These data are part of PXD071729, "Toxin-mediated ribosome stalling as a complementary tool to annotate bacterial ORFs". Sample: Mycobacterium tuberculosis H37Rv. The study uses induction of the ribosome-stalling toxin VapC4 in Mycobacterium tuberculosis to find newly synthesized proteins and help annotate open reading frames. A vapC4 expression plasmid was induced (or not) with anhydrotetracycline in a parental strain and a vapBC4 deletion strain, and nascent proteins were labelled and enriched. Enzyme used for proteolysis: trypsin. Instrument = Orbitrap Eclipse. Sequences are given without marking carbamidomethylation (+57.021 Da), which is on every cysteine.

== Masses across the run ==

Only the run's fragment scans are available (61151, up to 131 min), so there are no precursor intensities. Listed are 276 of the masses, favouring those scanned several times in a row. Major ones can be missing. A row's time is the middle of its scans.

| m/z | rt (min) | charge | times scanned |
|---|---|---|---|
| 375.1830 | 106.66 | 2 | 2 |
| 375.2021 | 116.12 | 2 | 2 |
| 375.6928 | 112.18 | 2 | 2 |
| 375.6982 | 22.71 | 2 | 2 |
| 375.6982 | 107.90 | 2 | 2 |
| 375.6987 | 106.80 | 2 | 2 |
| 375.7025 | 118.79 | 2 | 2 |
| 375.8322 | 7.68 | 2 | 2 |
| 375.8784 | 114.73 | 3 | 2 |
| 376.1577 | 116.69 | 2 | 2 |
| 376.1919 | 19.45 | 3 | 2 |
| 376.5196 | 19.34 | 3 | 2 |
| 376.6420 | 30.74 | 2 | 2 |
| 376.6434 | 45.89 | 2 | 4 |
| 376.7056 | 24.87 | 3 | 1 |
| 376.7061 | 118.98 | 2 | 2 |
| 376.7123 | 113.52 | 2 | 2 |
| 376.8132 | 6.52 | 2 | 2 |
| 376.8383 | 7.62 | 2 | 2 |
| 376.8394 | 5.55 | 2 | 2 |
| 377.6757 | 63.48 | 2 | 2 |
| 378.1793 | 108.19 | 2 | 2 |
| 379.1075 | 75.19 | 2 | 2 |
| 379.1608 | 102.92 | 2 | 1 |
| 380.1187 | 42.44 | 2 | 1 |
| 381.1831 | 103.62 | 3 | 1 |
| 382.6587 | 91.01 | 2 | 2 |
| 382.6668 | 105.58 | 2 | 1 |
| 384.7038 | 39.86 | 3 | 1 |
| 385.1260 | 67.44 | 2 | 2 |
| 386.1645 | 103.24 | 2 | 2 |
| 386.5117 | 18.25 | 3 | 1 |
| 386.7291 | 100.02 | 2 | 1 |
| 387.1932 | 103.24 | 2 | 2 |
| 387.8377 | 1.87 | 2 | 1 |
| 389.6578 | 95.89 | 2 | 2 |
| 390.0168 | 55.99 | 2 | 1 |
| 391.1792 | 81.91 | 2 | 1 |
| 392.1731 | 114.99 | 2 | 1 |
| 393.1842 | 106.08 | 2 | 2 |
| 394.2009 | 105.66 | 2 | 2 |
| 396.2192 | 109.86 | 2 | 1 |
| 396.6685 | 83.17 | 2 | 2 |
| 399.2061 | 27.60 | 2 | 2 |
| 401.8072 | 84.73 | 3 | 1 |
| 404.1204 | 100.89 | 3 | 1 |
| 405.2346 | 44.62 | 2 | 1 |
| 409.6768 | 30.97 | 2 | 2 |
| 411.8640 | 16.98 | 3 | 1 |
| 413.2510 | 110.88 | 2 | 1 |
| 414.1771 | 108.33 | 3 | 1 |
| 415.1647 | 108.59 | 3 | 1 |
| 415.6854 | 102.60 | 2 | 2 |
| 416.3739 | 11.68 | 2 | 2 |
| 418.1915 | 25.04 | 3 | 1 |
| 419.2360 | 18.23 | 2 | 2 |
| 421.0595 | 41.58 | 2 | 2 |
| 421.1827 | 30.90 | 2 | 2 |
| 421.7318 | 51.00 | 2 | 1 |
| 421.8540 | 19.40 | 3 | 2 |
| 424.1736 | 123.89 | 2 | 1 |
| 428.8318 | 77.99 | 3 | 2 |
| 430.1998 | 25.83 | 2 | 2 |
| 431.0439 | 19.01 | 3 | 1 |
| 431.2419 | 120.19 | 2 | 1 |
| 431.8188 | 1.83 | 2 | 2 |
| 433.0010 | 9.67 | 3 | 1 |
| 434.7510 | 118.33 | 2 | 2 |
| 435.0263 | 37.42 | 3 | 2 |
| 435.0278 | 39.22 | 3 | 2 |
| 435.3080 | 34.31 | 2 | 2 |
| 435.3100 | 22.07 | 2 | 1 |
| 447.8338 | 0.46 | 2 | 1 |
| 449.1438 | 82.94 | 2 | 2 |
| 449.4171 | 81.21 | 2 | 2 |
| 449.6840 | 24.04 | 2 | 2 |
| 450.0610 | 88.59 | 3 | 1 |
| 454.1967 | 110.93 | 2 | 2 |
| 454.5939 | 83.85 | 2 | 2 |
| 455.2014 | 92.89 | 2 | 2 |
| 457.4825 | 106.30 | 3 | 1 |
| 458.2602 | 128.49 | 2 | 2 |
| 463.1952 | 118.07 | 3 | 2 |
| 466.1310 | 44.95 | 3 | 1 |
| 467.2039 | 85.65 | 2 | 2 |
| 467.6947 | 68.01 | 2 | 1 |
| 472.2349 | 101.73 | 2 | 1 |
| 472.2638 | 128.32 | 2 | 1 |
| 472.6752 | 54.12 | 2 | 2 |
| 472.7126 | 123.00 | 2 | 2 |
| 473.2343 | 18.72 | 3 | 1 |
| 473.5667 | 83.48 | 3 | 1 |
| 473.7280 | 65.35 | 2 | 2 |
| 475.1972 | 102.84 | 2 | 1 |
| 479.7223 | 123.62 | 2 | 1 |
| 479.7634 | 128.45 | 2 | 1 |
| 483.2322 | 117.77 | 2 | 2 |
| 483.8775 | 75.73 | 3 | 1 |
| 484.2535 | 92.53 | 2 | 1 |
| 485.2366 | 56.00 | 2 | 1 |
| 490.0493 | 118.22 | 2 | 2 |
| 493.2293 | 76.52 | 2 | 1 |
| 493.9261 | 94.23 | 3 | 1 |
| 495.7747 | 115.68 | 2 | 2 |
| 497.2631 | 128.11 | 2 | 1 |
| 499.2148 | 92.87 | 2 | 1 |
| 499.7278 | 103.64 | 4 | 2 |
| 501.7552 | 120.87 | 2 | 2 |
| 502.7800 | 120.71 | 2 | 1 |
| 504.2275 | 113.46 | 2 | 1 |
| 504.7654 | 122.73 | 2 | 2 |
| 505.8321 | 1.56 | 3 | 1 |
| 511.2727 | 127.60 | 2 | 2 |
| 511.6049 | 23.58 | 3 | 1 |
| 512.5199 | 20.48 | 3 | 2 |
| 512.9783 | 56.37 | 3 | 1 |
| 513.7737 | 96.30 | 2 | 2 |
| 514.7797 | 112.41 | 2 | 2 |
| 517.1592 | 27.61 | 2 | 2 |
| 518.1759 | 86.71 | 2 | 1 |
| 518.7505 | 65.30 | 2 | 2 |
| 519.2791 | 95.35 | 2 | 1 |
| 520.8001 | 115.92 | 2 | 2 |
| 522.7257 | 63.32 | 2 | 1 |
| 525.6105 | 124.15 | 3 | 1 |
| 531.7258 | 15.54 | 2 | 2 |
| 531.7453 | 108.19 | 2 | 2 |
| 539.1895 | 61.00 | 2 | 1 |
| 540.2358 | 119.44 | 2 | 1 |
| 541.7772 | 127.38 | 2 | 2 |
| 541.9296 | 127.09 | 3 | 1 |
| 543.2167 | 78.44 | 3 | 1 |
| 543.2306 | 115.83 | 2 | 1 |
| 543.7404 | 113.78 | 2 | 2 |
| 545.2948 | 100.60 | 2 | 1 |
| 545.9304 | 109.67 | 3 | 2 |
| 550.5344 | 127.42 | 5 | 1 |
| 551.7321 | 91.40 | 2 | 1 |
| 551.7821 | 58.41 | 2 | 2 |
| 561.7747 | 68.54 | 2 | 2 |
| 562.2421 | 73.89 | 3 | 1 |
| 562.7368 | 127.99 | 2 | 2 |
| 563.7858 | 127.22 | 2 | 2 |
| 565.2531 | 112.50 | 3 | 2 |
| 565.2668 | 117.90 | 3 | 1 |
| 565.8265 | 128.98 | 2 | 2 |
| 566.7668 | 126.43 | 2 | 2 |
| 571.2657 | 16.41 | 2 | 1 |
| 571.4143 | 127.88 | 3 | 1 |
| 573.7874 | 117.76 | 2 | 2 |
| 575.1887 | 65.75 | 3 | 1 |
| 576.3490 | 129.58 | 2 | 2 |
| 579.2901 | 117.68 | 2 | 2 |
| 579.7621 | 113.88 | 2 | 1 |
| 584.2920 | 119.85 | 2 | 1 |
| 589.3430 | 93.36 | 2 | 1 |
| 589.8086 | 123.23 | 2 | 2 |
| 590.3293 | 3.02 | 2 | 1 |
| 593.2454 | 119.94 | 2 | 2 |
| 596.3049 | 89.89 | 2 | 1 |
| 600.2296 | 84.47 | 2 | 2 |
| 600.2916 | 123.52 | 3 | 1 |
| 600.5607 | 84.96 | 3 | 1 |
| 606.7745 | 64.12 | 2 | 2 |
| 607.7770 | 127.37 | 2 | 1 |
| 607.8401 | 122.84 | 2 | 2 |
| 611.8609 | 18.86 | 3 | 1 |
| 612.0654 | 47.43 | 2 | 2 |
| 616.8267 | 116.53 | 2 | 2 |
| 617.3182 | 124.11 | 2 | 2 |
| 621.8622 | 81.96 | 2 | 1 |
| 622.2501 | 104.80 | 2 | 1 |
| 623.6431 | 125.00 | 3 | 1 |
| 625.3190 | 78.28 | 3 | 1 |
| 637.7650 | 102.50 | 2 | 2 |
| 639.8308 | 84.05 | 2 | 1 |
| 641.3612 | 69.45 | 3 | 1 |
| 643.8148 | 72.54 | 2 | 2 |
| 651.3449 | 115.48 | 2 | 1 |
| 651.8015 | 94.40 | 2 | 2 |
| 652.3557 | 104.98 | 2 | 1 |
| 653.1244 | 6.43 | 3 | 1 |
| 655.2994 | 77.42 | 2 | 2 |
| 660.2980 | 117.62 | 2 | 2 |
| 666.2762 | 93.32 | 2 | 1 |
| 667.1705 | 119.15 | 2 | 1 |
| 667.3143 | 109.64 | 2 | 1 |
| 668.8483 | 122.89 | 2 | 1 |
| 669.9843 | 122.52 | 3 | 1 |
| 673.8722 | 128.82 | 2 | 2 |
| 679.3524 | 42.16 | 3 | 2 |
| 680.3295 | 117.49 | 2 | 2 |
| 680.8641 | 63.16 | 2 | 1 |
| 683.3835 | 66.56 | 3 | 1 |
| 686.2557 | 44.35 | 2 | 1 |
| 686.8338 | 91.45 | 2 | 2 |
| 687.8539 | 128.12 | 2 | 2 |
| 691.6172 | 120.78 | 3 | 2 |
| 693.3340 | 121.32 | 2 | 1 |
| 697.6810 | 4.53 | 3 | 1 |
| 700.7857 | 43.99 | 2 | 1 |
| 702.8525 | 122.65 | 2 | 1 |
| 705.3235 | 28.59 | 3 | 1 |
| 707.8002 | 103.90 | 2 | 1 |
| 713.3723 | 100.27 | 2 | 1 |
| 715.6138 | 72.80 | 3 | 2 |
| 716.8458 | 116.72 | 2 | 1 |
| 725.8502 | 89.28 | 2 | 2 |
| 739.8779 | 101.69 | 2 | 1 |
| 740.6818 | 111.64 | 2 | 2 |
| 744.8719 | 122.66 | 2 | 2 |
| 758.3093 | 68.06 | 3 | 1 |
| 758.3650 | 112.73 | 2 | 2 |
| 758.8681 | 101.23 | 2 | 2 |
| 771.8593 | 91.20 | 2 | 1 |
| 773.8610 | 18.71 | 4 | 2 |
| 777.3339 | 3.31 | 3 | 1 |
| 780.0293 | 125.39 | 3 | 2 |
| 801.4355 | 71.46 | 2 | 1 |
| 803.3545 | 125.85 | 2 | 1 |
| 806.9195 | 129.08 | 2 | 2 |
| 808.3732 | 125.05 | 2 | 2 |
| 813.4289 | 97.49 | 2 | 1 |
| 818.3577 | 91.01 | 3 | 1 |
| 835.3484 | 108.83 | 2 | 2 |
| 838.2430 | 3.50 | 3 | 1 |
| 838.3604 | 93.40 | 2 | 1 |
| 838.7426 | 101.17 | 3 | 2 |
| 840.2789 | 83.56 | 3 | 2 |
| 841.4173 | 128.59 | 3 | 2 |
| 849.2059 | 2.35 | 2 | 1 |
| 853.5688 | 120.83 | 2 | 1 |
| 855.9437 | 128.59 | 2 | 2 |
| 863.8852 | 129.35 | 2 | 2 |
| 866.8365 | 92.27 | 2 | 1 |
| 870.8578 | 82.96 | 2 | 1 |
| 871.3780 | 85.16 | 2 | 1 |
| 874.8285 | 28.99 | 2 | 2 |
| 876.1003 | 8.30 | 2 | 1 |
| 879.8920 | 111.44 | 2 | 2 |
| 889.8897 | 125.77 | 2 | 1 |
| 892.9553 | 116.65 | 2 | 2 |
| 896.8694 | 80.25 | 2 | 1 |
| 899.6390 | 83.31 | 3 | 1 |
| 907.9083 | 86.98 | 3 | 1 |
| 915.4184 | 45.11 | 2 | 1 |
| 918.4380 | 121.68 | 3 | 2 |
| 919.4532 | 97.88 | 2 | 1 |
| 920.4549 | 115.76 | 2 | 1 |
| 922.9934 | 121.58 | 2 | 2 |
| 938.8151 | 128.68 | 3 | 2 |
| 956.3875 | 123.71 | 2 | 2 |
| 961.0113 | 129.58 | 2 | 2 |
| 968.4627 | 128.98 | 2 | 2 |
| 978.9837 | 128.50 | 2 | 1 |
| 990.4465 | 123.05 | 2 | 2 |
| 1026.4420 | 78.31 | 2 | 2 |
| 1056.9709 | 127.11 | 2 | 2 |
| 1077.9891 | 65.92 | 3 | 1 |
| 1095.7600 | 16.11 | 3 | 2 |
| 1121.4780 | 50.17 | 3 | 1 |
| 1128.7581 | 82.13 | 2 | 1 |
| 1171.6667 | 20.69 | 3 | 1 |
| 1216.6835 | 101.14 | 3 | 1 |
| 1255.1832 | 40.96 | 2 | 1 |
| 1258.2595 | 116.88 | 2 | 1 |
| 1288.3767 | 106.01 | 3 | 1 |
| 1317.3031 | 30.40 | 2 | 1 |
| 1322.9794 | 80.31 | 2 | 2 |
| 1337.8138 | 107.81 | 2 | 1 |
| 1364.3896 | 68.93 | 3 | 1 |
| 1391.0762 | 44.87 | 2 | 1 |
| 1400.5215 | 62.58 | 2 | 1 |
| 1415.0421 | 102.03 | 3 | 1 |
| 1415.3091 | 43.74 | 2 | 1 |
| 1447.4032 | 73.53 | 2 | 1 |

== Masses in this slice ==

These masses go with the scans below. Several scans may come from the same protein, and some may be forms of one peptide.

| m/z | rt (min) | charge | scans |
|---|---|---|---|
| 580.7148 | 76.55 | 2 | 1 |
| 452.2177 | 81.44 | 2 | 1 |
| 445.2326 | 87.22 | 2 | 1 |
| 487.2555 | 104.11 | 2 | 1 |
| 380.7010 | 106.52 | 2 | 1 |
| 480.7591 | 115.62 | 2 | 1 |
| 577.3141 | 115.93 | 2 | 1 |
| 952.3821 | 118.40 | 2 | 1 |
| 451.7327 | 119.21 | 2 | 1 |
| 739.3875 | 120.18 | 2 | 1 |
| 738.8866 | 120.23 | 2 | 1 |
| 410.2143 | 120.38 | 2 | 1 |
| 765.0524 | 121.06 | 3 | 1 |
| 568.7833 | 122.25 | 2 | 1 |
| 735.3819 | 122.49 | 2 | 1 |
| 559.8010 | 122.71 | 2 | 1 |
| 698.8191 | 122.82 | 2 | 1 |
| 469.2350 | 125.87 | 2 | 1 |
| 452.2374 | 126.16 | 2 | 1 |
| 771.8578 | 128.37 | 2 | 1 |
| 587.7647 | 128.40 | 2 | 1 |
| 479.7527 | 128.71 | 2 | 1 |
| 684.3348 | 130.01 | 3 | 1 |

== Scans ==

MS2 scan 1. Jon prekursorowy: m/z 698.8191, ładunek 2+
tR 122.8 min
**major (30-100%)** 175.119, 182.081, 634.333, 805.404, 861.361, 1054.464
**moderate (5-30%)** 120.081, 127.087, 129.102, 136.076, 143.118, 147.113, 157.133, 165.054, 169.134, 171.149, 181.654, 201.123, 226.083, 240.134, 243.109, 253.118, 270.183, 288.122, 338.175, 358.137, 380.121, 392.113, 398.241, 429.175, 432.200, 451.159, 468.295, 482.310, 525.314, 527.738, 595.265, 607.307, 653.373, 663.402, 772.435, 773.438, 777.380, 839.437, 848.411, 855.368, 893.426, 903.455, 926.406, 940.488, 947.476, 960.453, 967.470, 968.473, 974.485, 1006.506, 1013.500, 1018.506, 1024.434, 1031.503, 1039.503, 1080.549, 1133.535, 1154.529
Marked peaks:
* 805.404 = y(6)
* 175.119 = y(1)
* 136.076 = imm(Y)
* 1154.529 = y(9)
* 968.473 = y(7)
* 358.137 = b(3)
* 429.175 = b(4)
* 595.265 = y(4)
* 432.200 = y(3)
* 243.109 = b(2)
* 1039.503 = y(8)
* 226.083 = b(2)-NH3
Best candidate: NQDAYPIYPCR, almost certain, 99%
Protein: Probable CoA-transferase Rv1866 (Rv1866, P95149)

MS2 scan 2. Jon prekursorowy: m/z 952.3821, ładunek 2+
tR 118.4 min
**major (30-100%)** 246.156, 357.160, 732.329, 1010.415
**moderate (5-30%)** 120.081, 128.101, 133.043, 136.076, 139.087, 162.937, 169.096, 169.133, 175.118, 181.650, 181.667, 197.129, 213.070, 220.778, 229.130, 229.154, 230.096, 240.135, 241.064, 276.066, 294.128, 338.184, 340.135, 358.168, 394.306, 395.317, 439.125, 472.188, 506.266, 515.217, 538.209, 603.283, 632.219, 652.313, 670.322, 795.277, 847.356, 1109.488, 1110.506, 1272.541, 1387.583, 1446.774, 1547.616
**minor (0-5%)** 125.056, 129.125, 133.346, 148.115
Marked peaks:
* 246.156 = y(2)
* 357.160 = b(3)
* 732.329 = y(7)
* 1010.415 = y(9)
* 1272.541 = y(11)
* 1109.488 = y(10)
* 603.283 = y(6)
* 175.118 = y(1)
* 133.043 = a(1)
* 472.188 = internal PVCD
* 847.356 = y(8)
* 1387.583 = y(12)
* 276.066 = internal CD
* 229.130 = y(2)-NH3
* 169.133 = internal PV-CO
* 136.076 = imm(Y)
* 230.096 = a(2)
* 1547.616 = y(13)
* 197.129 = internal PV
* 632.219 = b(5)
* 515.217 = y(5)-NH3
* 795.277 = b(6)
Best candidate: CPVCDYVYDEANGDAR, almost certain, 99%
Protein: Rubredoxin (rubA, O05894)

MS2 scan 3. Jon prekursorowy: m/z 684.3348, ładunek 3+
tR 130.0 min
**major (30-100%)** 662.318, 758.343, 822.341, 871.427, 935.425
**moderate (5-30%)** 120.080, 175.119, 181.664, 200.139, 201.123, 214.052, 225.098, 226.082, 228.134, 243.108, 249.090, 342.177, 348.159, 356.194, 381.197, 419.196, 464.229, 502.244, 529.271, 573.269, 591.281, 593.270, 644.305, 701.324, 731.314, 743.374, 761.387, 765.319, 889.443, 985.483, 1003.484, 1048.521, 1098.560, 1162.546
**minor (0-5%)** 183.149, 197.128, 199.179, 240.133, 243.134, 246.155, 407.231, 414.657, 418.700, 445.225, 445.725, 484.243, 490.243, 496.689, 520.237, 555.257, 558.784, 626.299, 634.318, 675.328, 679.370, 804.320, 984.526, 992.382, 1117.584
Marked peaks:
* 822.341 = y(8)
* 758.343 = y(8)-CH4SO
* 935.425 = y(9)
* 662.318 = b(7)
* 871.427 = b(9)-H2O
* 644.305 = b(7)-H2O
* 761.387 = b(8)
* 765.319 = y(7)
* 249.090 = b(2)
* 243.108 = internal QN
* 593.270 = y(5)
* 743.374 = b(8)-H2O
* 701.324 = y(7)-CH4SO
* 1003.484 = b(10)
* 889.443 = b(9)
* 200.139 = internal VQ-CO
* 348.159 = b(3)
* 591.281 = b(6)
* 175.119 = y(1)
* 573.269 = b(6)-H2O
* 1098.560 = b(11)-H2O
* 228.134 = internal VQ
* 419.196 = b(4)
* 529.271 = y(5)-CH4SO
* 464.229 = y(4)
* 342.177 = internal VQN
* 1162.546 = y(11)
* 356.194 = internal QNL
* 985.483 = b(10)-H2O
* 634.318 = a(7)
* 246.155 = y(2)
* 520.237 = b(5)
Best candidate: TM(+15.99)VATAAVQNLLGGDEAM(+15.99)AR, almost certain, 99%
Protein: Possible iron-regulated short-chain dehydrogenase/reductase (Rv3224, O05842)

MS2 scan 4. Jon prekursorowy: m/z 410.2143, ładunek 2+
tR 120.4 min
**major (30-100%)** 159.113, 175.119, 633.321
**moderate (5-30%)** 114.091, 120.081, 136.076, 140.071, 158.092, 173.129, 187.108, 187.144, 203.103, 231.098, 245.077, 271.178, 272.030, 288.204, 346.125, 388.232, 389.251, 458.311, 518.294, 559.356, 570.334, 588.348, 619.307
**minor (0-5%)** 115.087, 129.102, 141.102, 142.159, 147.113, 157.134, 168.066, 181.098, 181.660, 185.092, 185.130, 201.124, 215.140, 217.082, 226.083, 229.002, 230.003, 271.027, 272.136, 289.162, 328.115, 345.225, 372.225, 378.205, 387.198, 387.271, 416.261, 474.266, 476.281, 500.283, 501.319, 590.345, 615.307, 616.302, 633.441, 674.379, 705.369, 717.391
Marked peaks:
* 159.113 = a(2)
* 633.321 = y(5)
* 175.119 = y(1)
* 518.294 = y(4)
* 203.103 = internal ET-CO
* 389.251 = y(3)
* 158.092 = y(1)-NH3
* 271.178 = y(2)-NH3
* 187.108 = b(2)
* 346.125 = internal DET
* 288.204 = y(2)
* 245.077 = internal DE
* 231.098 = internal ET
* 187.144 = internal TL-CO
* 372.225 = y(3)-NH3
* 615.307 = y(5)-H2O
* 328.115 = internal DET-H2O
* 217.082 = internal DE-CO
* 500.283 = y(4)-H2O
* 215.140 = internal TL
Best candidate: SVDETLR, more likely than not, 70%
Likely also present: GSDTAVIR (2+, m/z 409.72): y(3) 387.271, y(4) 458.311, y(5) 559.356, y(6) 674.379

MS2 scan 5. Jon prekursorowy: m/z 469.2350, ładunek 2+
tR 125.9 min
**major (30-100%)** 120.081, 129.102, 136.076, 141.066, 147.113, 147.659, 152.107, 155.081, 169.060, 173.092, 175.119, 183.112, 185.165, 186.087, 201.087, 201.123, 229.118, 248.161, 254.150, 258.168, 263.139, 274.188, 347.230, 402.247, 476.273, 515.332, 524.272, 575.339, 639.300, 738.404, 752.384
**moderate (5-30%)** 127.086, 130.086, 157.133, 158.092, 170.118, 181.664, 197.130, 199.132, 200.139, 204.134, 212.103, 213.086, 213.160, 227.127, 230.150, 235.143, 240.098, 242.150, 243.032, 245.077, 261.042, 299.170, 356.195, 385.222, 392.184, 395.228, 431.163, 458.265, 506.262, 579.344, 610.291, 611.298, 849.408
Marked peaks:
* 639.300 = y(5)
* 248.161 = y(2)
* 752.384 = y(6)
* 186.087 = b(2)
* 524.272 = y(4)
* 147.113 = y(1)
* 129.102 = y(1)-H2O
* 120.081 = imm(F)
* 169.060 = b(2)-NH3
* 395.228 = y(3)
* 130.086 = y(1)-NH3
* 506.262 = y(4)-H2O
* 158.092 = a(2)
* 299.170 = b(3)
* 230.150 = y(2)-H2O
Best candidate: ANIDEFTK, almost certain, 99%
Protein: Propanal dehydrogenase (CoA-propanoylating) (hsaG, P9WQH3)

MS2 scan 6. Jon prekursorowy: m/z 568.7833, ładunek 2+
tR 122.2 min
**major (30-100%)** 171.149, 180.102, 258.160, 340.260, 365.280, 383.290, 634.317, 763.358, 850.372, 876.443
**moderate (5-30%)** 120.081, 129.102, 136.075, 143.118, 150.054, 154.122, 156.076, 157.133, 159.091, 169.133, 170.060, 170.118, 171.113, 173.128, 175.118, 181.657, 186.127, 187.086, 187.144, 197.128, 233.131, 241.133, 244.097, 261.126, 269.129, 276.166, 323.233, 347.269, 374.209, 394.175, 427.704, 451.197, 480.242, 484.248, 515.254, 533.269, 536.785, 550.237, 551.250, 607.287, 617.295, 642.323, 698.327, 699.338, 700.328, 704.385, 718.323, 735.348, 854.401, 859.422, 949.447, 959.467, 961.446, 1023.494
Marked peaks:
* 876.443 = y(7)
* 763.358 = y(6)
* 634.317 = y(5)
* 258.160 = y(2)-H2O
* 261.126 = b(2)
* 536.785 = precursor-CH4SO²⁺
* 197.128 = b(2)-CH4SO
* 533.269 = y(4)
* 276.166 = y(2)
* 175.118 = y(1)
* 617.295 = y(5)-NH3
* 374.209 = b(3)
* 859.422 = y(7)-NH3
* 515.254 = y(4)-H2O
* 233.131 = a(2)
Best candidate: LM(+15.99)LETQETR, almost certain, 99%
Protein: Ribonuclease E (rne, P71905)
Likely also present: WVDQGVGCSK (2+, m/z 568.26): y(3) 394.175, y(4) 451.197, y(6) 607.287, y(7) 735.348, y(8) 850.372, y(9) 949.447

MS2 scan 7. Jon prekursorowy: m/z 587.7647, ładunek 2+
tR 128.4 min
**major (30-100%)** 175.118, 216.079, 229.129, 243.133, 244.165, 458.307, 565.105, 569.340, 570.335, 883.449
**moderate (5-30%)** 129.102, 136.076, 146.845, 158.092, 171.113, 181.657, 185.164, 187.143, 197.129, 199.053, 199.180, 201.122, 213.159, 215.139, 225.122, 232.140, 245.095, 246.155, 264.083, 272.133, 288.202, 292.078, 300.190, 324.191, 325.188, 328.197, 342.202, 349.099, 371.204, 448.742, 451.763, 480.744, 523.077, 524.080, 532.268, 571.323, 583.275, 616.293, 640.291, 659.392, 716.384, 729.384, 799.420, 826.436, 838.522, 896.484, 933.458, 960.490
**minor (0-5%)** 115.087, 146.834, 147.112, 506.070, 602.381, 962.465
Marked peaks:
* 244.165 = y(2)
* 883.449 = y(9)
* 264.083 = a(2)
* 826.436 = y(8)
* 349.099 = b(3)
* 616.293 = y(6)
* 129.102 = y(1)-H2O
* 292.078 = b(2)
* 147.112 = y(1)
Best candidate: CMGPLGAEDPK, highly likely, 85%
Protein: Phosphoenolpyruvate carboxykinase [GTP] (pckG, P9WIH3)

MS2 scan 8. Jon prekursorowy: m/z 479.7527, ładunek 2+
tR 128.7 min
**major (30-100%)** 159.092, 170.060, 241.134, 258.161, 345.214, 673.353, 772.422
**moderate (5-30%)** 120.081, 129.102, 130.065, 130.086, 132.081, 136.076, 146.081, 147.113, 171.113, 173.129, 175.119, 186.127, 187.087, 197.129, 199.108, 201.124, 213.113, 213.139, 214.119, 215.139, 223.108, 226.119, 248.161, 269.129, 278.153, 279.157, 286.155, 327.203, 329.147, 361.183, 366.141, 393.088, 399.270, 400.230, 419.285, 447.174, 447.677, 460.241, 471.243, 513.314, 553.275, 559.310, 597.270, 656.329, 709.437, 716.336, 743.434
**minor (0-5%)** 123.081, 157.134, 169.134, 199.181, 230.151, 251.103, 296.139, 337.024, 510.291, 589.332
Marked peaks:
* 345.214 = y(3)
* 673.353 = y(6)
* 258.161 = a(2)
* 159.092 = imm(W)
* 772.422 = y(7)
* 147.113 = y(1)
* 460.241 = y(4)
* 129.102 = y(1)-H2O
* 327.203 = y(3)-H2O
* 248.161 = y(2)
* 559.310 = y(5)
* 597.270 = b(5)-NH3
* 130.086 = y(1)-NH3
* 286.155 = b(2)
* 471.243 = precursor-NH3²⁺
* 656.329 = y(6)-NH3
* 214.119 = internal VN
* 199.108 = internal PT
* 329.147 = internal NVD
* 171.113 = internal PT-CO
* 230.151 = y(2)-H2O
Best candidate: WVNVDPTK, almost certain, 99%
Protein: Uncharacterized protein Rv1954A (Rv1954A, P0CV86)

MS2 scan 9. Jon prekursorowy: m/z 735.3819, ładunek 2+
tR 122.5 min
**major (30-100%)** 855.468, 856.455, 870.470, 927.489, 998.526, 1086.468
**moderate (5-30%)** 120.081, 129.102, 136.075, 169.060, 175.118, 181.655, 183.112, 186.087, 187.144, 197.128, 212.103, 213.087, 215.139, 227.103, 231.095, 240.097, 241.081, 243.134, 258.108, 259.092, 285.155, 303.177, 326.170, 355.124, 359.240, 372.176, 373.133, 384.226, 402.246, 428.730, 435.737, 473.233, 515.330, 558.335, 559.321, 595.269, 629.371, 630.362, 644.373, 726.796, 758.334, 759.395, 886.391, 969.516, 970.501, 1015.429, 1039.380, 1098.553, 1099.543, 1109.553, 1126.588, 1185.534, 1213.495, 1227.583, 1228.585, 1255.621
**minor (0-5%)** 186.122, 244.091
Marked peaks:
* 927.489 = y(8)
* 998.526 = y(9)
* 870.470 = y(7)
* 215.139 = b(2)
* 175.118 = y(1)
* 1126.588 = y(10)
* 197.128 = b(2)-H2O
* 372.176 = internal EEL
* 1109.553 = y(10)-NH3
* 435.737 = y(7)²⁺
* 303.177 = y(2)
* 326.170 = b(3)-H2O
* 187.144 = a(2)
* 1255.621 = y(11)
* 515.330 = y(4)
* 402.246 = y(3)
* 644.373 = y(5)
Best candidate: LTEQAGPEELVQR, almost certain, 99%
Protein: S-adenosyl-L-methionine-dependent methyltransferase (Rv2751, I6YEA3)
Likely also present: ANVVAEGAYPYCR (2+, m/z 735.34): b(2) 186.087, b(3) 285.155, b(4) 384.226, y(4) 595.269, y(7) 886.391, y(8) 1015.429, y(9) 1086.468, y(10) 1185.534

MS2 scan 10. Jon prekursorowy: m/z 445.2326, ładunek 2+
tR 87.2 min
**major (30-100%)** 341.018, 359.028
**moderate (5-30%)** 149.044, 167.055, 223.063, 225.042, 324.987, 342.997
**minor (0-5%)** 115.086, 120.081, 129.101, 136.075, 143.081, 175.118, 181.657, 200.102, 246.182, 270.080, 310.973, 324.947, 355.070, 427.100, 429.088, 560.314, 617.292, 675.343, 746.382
Marked peaks:
* 746.382 = y(7)
* 675.343 = y(6)
* 175.118 = y(1)
* 115.086 = a(2)
* 560.314 = y(5)
* 143.081 = b(2)
Best candidate: AAADGQTVR picked at isotope +1, more likely than not, 80%
Protein: Transcription-repair-coupling factor (mfd, P9WMQ5), if the peptide is right

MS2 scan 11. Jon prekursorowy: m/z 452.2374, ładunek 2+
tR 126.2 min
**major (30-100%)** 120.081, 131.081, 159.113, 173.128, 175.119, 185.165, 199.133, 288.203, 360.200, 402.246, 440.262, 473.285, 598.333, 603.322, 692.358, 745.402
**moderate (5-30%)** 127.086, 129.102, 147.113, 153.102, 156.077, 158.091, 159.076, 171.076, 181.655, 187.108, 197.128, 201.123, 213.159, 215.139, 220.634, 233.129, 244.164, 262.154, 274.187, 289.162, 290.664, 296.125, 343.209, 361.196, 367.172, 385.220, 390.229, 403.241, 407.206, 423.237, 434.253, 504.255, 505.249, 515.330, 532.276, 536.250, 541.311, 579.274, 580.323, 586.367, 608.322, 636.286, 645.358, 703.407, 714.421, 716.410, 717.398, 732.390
Marked peaks:
* 440.262 = y(4)
* 120.081 = imm(F)
* 175.119 = y(1)
* 598.333 = y(6)
* 745.402 = y(7)
* 131.081 = a(2)
* 343.209 = y(3)
* 159.076 = b(2)
* 423.237 = y(4)-NH3
* 220.634 = y(4)²⁺
* 262.154 = y(5)-H2O²⁺
* 580.323 = y(6)-H2O
* 541.311 = y(5)
* 158.091 = y(1)-NH3
* 290.664 = y(6)-H2O²⁺
Best candidate: SAFGTPPAR, almost certain, 99%
Protein: Possible membrane protein (Rv1249c, O50464)

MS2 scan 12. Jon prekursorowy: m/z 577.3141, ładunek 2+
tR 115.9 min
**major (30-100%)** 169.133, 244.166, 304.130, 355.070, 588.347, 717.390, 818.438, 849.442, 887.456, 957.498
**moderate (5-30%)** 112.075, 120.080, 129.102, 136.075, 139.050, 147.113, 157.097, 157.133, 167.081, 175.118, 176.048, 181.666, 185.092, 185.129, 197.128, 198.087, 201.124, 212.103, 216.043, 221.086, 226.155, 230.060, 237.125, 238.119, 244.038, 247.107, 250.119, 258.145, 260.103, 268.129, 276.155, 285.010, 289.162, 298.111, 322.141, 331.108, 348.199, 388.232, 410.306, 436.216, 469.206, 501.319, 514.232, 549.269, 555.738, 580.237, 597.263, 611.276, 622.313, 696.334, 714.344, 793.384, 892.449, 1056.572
Marked peaks:
* 169.133 = a(2)
* 244.166 = y(2)
* 957.498 = y(10)
* 197.128 = b(2)
* 129.102 = y(1)-H2O
* 1056.572 = y(11)
* 147.113 = y(1)
* 793.384 = b(9)-H2O
* 226.155 = a(3)
* 611.276 = b(7)
* 892.449 = b(10)-H2O
Best candidate: PVGGGNEVTVPK, highly likely, 85%
Protein: Uncharacterized protein Rv1954A (Rv1954A, P0CV86)

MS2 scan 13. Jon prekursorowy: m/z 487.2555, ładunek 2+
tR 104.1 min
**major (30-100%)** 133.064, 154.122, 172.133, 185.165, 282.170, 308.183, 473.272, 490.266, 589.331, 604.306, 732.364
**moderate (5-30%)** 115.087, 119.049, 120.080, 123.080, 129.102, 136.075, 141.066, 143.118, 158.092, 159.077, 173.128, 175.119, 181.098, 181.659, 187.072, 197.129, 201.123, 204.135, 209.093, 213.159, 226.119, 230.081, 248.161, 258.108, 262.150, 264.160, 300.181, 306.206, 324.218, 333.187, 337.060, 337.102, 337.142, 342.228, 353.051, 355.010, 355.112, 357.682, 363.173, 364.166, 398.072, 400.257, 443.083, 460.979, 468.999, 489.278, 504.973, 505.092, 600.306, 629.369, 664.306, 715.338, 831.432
Marked peaks:
* 604.306 = y(6)
* 732.364 = y(7)
* 489.278 = y(5)
* 175.119 = y(1)
* 715.338 = y(7)-NH3
* 115.087 = a(2)
* 831.432 = y(8)
* 158.092 = y(1)-NH3
* 333.187 = y(3)
* 357.682 = y(7)-H2O²⁺
* 262.150 = y(2)
Best candidate: AAVQDGVASR, highly likely, 95%
Protein: Putative malate oxidoreductase [NAD] (mez, P9WK25)

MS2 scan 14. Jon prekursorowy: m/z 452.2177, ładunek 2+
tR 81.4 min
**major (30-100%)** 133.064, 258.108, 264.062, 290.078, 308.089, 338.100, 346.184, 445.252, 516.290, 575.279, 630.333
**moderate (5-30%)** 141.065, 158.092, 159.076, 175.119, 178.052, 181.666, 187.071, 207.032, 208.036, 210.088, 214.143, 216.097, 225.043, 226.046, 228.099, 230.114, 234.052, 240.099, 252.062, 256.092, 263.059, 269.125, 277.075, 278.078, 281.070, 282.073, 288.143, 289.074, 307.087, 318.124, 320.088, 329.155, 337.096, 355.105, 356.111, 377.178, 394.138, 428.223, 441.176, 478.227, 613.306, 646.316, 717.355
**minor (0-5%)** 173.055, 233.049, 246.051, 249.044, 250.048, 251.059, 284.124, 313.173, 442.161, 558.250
Marked peaks:
* 445.252 = y(4)
* 346.184 = y(3)
* 516.290 = y(5)
* 630.333 = y(6)
* 175.119 = y(1)
* 329.155 = y(3)-NH3
* 158.092 = y(1)-NH3
* 428.223 = y(4)-NH3
* 613.306 = y(6)-NH3
* 256.092 = b(3)-H2O
* 441.176 = b(5)-H2O
* 442.161 = b(5)-NH3
* 558.250 = b(6)
* 173.055 = b(2)
Best candidate: DGTNAVGNR, almost certain, 99%
Protein: Protein RecA (recA, P9WHJ3)
Likely also present: ADAAPTSDR (2+, m/z 452.21): b(2) 187.071, b(3) 258.108, y(3) 377.178, y(4) 478.227, y(5) 575.279, y(6) 646.316, y(7) 717.355

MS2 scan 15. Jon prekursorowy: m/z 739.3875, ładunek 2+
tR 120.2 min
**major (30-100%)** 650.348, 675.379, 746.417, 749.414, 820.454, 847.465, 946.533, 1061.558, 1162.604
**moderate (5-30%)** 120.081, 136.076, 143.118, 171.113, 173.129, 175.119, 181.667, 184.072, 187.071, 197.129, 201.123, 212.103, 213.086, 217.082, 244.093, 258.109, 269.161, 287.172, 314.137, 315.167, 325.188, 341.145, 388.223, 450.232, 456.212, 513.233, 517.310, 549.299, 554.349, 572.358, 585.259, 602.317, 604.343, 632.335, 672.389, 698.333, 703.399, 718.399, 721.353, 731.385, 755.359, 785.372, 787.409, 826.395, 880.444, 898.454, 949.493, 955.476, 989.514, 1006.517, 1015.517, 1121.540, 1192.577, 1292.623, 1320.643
Marked peaks:
* 847.465 = y(9)
* 1162.604 = y(12)
* 746.417 = y(8)
* 1061.558 = y(11)
* 946.533 = y(10)
* 675.379 = y(7)
* 604.343 = y(6)
* 287.172 = a(4)
* 175.119 = y(1)
* 184.072 = b(3)-H2O
* 513.233 = b(6)-H2O
* 315.167 = b(4)
* 517.310 = y(5)
Best candidate: GSGITDVTAASAATVR picked at isotope +1, almost certain, 99%
Protein: Transcription-repair-coupling factor (mfd, P9WMQ5)

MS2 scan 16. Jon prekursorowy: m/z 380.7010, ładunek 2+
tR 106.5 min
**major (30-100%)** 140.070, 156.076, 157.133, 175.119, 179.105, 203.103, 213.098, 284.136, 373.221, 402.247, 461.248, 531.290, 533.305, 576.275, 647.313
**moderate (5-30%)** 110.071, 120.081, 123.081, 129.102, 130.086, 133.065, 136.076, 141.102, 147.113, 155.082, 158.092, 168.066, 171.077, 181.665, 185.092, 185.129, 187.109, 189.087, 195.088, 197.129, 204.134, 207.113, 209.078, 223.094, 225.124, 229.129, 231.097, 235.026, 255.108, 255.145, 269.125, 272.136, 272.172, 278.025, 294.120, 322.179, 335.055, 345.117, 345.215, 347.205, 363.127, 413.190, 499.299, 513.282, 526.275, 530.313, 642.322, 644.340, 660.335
Marked peaks:
* 175.119 = y(1)
* 461.248 = y(5)
* 576.275 = y(6)
* 647.313 = y(7)
* 157.133 = a(2)
* 158.092 = y(1)-NH3
* 229.129 = y(2)-NH3
* 185.129 = b(2)
Best candidate: LADGSAAR, more likely than not, 75%
Protein: Uncharacterized protein (Rv0613c, I6Y897), if the peptide is right

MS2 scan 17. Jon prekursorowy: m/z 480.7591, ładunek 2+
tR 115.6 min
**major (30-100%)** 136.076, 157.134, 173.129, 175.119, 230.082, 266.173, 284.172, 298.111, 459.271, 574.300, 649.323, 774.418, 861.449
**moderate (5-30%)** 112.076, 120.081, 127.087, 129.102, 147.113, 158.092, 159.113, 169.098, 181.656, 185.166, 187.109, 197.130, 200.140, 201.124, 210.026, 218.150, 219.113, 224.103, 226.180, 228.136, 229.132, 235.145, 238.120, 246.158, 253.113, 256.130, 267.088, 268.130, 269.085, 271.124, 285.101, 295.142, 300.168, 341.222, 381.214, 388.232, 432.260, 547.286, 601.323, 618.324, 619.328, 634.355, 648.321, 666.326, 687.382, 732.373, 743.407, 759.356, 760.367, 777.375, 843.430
Marked peaks:
* 574.300 = y(6)
* 774.418 = y(8)
* 459.271 = y(5)
* 861.449 = y(9)
* 175.119 = y(1)
* 159.113 = a(2)
* 687.382 = y(7)
* 388.232 = y(4)
* 187.109 = b(2)
* 256.130 = b(3)-H2O
* 158.092 = y(1)-NH3
* 229.132 = y(2)-NH3
* 169.098 = b(2)-H2O
* 246.158 = y(2)
* 843.430 = y(9)-H2O
* 300.168 = y(3)-NH3
Best candidate: VSSIDAAAAR, almost certain, 99%
Protein: Transcription-repair-coupling factor (mfd, P9WMQ5)

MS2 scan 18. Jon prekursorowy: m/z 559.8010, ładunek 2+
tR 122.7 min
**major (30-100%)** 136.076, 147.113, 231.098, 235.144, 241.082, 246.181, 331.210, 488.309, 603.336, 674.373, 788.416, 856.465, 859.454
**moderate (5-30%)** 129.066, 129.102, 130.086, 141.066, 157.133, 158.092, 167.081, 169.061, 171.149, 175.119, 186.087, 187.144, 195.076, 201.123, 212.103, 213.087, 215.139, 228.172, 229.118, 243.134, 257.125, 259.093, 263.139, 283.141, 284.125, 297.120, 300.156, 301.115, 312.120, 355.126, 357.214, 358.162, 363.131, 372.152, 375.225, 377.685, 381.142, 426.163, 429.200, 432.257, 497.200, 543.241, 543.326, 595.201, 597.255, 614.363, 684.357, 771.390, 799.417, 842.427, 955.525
Marked peaks:
* 856.465 = y(9)
* 235.144 = a(2)
* 136.076 = imm(Y)
* 543.326 = y(5)
* 175.119 = y(1)
* 614.363 = y(6)
* 263.139 = b(2)
* 158.092 = y(1)-NH3
* 955.525 = y(10)
* 257.125 = internal GQA
Best candidate: YVGGQAPALSR, almost certain, 99%
Protein: Transcription-repair-coupling factor (mfd, P9WMQ5)

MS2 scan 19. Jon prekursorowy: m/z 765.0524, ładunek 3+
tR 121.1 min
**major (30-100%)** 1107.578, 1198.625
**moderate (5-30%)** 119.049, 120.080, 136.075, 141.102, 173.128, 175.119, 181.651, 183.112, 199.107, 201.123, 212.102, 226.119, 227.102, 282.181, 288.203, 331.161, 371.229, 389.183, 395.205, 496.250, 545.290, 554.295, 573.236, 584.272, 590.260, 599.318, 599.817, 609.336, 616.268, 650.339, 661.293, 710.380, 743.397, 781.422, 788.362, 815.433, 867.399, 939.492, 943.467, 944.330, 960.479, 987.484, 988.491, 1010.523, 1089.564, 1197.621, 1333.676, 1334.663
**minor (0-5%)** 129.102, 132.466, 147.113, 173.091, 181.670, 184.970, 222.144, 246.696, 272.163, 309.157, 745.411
Marked peaks:
* 1107.578 = y(11)
* 939.492 = y(9)
* 282.181 = b(3)-H2O
* 226.119 = internal PQ
* 554.295 = y(11)²⁺
* 710.380 = y(6)
* 1333.676 = y(13)
* 1010.523 = y(10)
* 960.479 = b(9)
* 175.119 = y(1)
* 371.229 = b(4)
* 136.075 = imm(Y)
* 590.260 = internal PQYSN
* 781.422 = y(7)
* 199.107 = internal PE-CO
* 227.102 = internal PE
* 201.123 = b(2)
* 212.102 = internal NP
* 389.183 = internal PQY
* 1089.564 = y(11)-H2O
* 609.336 = y(5)
* 496.250 = y(4)
* 331.161 = internal GTAT
* 395.205 = y(3)
* 183.112 = b(2)-H2O
* 545.290 = y(11)-H2O²⁺
* 173.128 = a(2)
* 173.091 = internal TA
Best candidate: VTVAPQYSNPEPAGTATITGYR, almost certain, 99%
Protein: Probable conserved lipoprotein LpqG (lpqG, I6X7X3)

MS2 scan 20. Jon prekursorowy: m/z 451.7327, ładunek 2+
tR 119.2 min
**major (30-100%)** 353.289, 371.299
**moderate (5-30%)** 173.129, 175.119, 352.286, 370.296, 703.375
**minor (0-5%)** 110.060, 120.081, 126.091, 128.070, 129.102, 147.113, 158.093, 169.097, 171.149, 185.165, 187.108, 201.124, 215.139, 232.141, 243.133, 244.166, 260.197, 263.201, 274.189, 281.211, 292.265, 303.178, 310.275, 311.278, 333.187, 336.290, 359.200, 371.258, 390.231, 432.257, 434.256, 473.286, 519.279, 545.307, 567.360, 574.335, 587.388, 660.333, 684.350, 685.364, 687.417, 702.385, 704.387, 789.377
Marked peaks:
* 175.119 = y(1)
* 232.141 = y(2)
* 660.333 = y(6)
* 789.377 = y(7)
* 215.139 = a(2)
* 545.307 = y(5)
* 158.093 = y(1)-NH3
* 243.133 = b(2)
Best candidate: IEDVVDGR, highly likely, 90%
Protein: Protein RecA (recA, P9WHJ3)

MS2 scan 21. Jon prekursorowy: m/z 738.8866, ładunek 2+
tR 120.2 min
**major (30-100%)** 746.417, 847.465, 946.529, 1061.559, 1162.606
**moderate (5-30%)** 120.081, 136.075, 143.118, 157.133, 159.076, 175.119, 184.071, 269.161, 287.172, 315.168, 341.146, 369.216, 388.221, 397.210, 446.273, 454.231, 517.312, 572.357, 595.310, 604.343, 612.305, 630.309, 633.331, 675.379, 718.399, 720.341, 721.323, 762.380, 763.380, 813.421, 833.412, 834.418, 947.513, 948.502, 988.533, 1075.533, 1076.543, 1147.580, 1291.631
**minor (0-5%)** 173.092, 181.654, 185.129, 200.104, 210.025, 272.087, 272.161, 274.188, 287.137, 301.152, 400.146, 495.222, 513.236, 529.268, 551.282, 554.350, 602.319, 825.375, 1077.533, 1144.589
Marked peaks:
* 847.465 = y(9)
* 1162.606 = y(12)
* 1061.559 = y(11)
* 746.417 = y(8)
* 946.529 = y(10)
* 675.379 = y(7)
* 287.172 = a(4)
* 604.343 = y(6)
* 175.119 = y(1)
* 184.071 = b(3)-H2O
* 612.305 = b(7)-H2O
* 630.309 = b(7)
* 159.076 = internal AS
* 446.273 = y(4)
* 315.168 = b(4)
* 517.312 = y(5)
* 1144.589 = y(12)-H2O
* 272.161 = internal GIT
* 602.319 = a(7)
* 301.152 = internal AASA
* 173.092 = internal TA
* 513.236 = b(6)-H2O
* 274.188 = y(2)
Best candidate: GSGITDVTAASAATVR, almost certain, 99%
Protein: Transcription-repair-coupling factor (mfd, P9WMQ5)

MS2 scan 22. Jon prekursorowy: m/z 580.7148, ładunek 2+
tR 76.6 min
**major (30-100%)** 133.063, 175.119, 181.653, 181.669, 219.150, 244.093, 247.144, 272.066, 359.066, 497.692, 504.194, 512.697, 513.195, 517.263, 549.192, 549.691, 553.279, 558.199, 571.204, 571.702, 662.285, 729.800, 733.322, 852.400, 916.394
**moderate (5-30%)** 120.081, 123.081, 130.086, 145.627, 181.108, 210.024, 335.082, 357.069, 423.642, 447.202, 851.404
Marked peaks: none made
Best candidate: unidentified

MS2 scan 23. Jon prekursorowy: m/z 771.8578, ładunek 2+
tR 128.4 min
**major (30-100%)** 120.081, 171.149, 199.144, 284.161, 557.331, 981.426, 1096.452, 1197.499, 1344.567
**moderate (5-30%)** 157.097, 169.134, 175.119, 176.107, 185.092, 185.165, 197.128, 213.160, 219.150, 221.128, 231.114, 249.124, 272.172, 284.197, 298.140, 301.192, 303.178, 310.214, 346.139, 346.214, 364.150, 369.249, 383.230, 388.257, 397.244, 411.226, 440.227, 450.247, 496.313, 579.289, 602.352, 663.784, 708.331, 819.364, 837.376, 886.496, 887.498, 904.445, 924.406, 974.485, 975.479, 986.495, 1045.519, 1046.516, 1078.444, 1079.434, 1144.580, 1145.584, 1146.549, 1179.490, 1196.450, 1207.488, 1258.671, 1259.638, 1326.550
Marked peaks:
* 981.426 = y(8)
* 1096.452 = y(9)
* 1197.499 = y(10)
* 1344.567 = y(11)
* 171.149 = a(2)
* 120.081 = imm(F)
* 199.144 = b(2)
* 708.331 = y(5)
* 837.376 = y(6)
* 579.289 = y(4)
* 924.406 = y(7)
* 175.119 = y(1)
* 221.128 = internal FT-CO
* 450.247 = y(3)
* 1326.550 = y(11)-H2O
* 249.124 = internal FT
* 231.114 = internal FT-H2O
* 1179.490 = y(10)-H2O
* 346.139 = internal FTD-H2O
* 1078.444 = y(9)-H2O
* 346.214 = b(3)
* 364.150 = internal FTD
* 1079.434 = y(9)-NH3
* 303.178 = y(2)
* 663.784 = y(11)-H2O²⁺
* 819.364 = y(6)-H2O
Best candidate: VVFTDGSEEEFQR, almost certain, 99%
Protein: Phosphoenolpyruvate carboxykinase [GTP] (pckG, P9WIH3)
Likely also present: SPVIVAADADVDVAAK (2+, m/z 770.91): b(2) 185.092, b(3) 284.161, y(4) 388.257, b(4) 397.244, b(5) 496.313, y(6) 602.352, y(10) 974.485, y(11) 1045.519, y(12) 1144.580

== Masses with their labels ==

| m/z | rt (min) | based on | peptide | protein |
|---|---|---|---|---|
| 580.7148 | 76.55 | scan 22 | unlabelled | - |
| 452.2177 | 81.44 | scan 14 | DGTNAVGNR | recA |
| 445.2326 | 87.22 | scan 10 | AAADGQTVR picked at isotope +1 (uncertain) | mfd, if the peptide is right |
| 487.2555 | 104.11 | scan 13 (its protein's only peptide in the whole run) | AAVQDGVASR | mez (rests on one peptide) |
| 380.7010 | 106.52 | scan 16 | LADGSAAR (uncertain) | Uncharacterized protein (I6Y897), if the peptide is right |
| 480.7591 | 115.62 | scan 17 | VSSIDAAAAR | mfd |
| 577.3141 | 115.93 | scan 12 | PVGGGNEVTVPK | Rv1954A |
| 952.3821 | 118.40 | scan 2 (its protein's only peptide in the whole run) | CPVCDYVYDEANGDAR | rubA (rests on one peptide) |
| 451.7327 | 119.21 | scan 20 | IEDVVDGR | recA |
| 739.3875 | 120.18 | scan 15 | GSGITDVTAASAATVR picked at isotope +1 | mfd |
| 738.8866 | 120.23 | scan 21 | GSGITDVTAASAATVR | mfd |
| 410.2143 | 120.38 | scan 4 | SVDETLR (uncertain) | - |
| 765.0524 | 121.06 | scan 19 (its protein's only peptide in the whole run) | VTVAPQYSNPEPAGTATITGYR | lpqG (rests on one peptide) |
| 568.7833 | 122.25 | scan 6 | LM(+15.99)LETQETR | rne |
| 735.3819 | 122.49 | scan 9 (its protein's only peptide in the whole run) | LTEQAGPEELVQR | S-adenosyl-L-methionine-dependent methyltransferase (I6YEA3) (rests on one peptide) |
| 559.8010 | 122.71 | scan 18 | YVGGQAPALSR | mfd |
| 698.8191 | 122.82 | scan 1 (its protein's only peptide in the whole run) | NQDAYPIYPCR | Rv1866 (rests on one peptide) |
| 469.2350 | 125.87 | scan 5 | ANIDEFTK | hsaG |
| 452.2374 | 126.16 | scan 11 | SAFGTPPAR | Possible membrane protein (O50464) |
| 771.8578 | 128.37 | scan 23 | VVFTDGSEEEFQR | pckG |
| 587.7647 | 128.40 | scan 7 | CMGPLGAEDPK | pckG |
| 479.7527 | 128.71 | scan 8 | WVNVDPTK | Rv1954A |
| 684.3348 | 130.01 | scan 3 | TM(+15.99)VATAAVQNLLGGDEAM(+15.99)AR | Possible iron-regulated short-chain dehydrogenase/reductase (O05842) |

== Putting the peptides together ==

- Scans 7 and 23: 2 peptides of Phosphoenolpyruvate carboxykinase [GTP] (pckG, P9WIH3). These scans cover residues 35-47 and 131-141 of its 606 residues.
- Scans 8 and 12: 2 peptides of Uncharacterized protein Rv1954A (Rv1954A, P0CV86). These scans cover residues 62-73 and 87-94 of its 100 residues.
- Scans 14 and 20: 2 peptides of Protein RecA (recA, P9WHJ3). These scans cover residues 234-242 and 270-277 of its 790 residues.
- Scans 15, 17, 18 and 21: 3 peptides of Transcription-repair-coupling factor (mfd, P9WMQ5). These scans cover residues 582-592, 867-876 and 1126-1141 of its 1234 residues. Scan 10 may belong here too.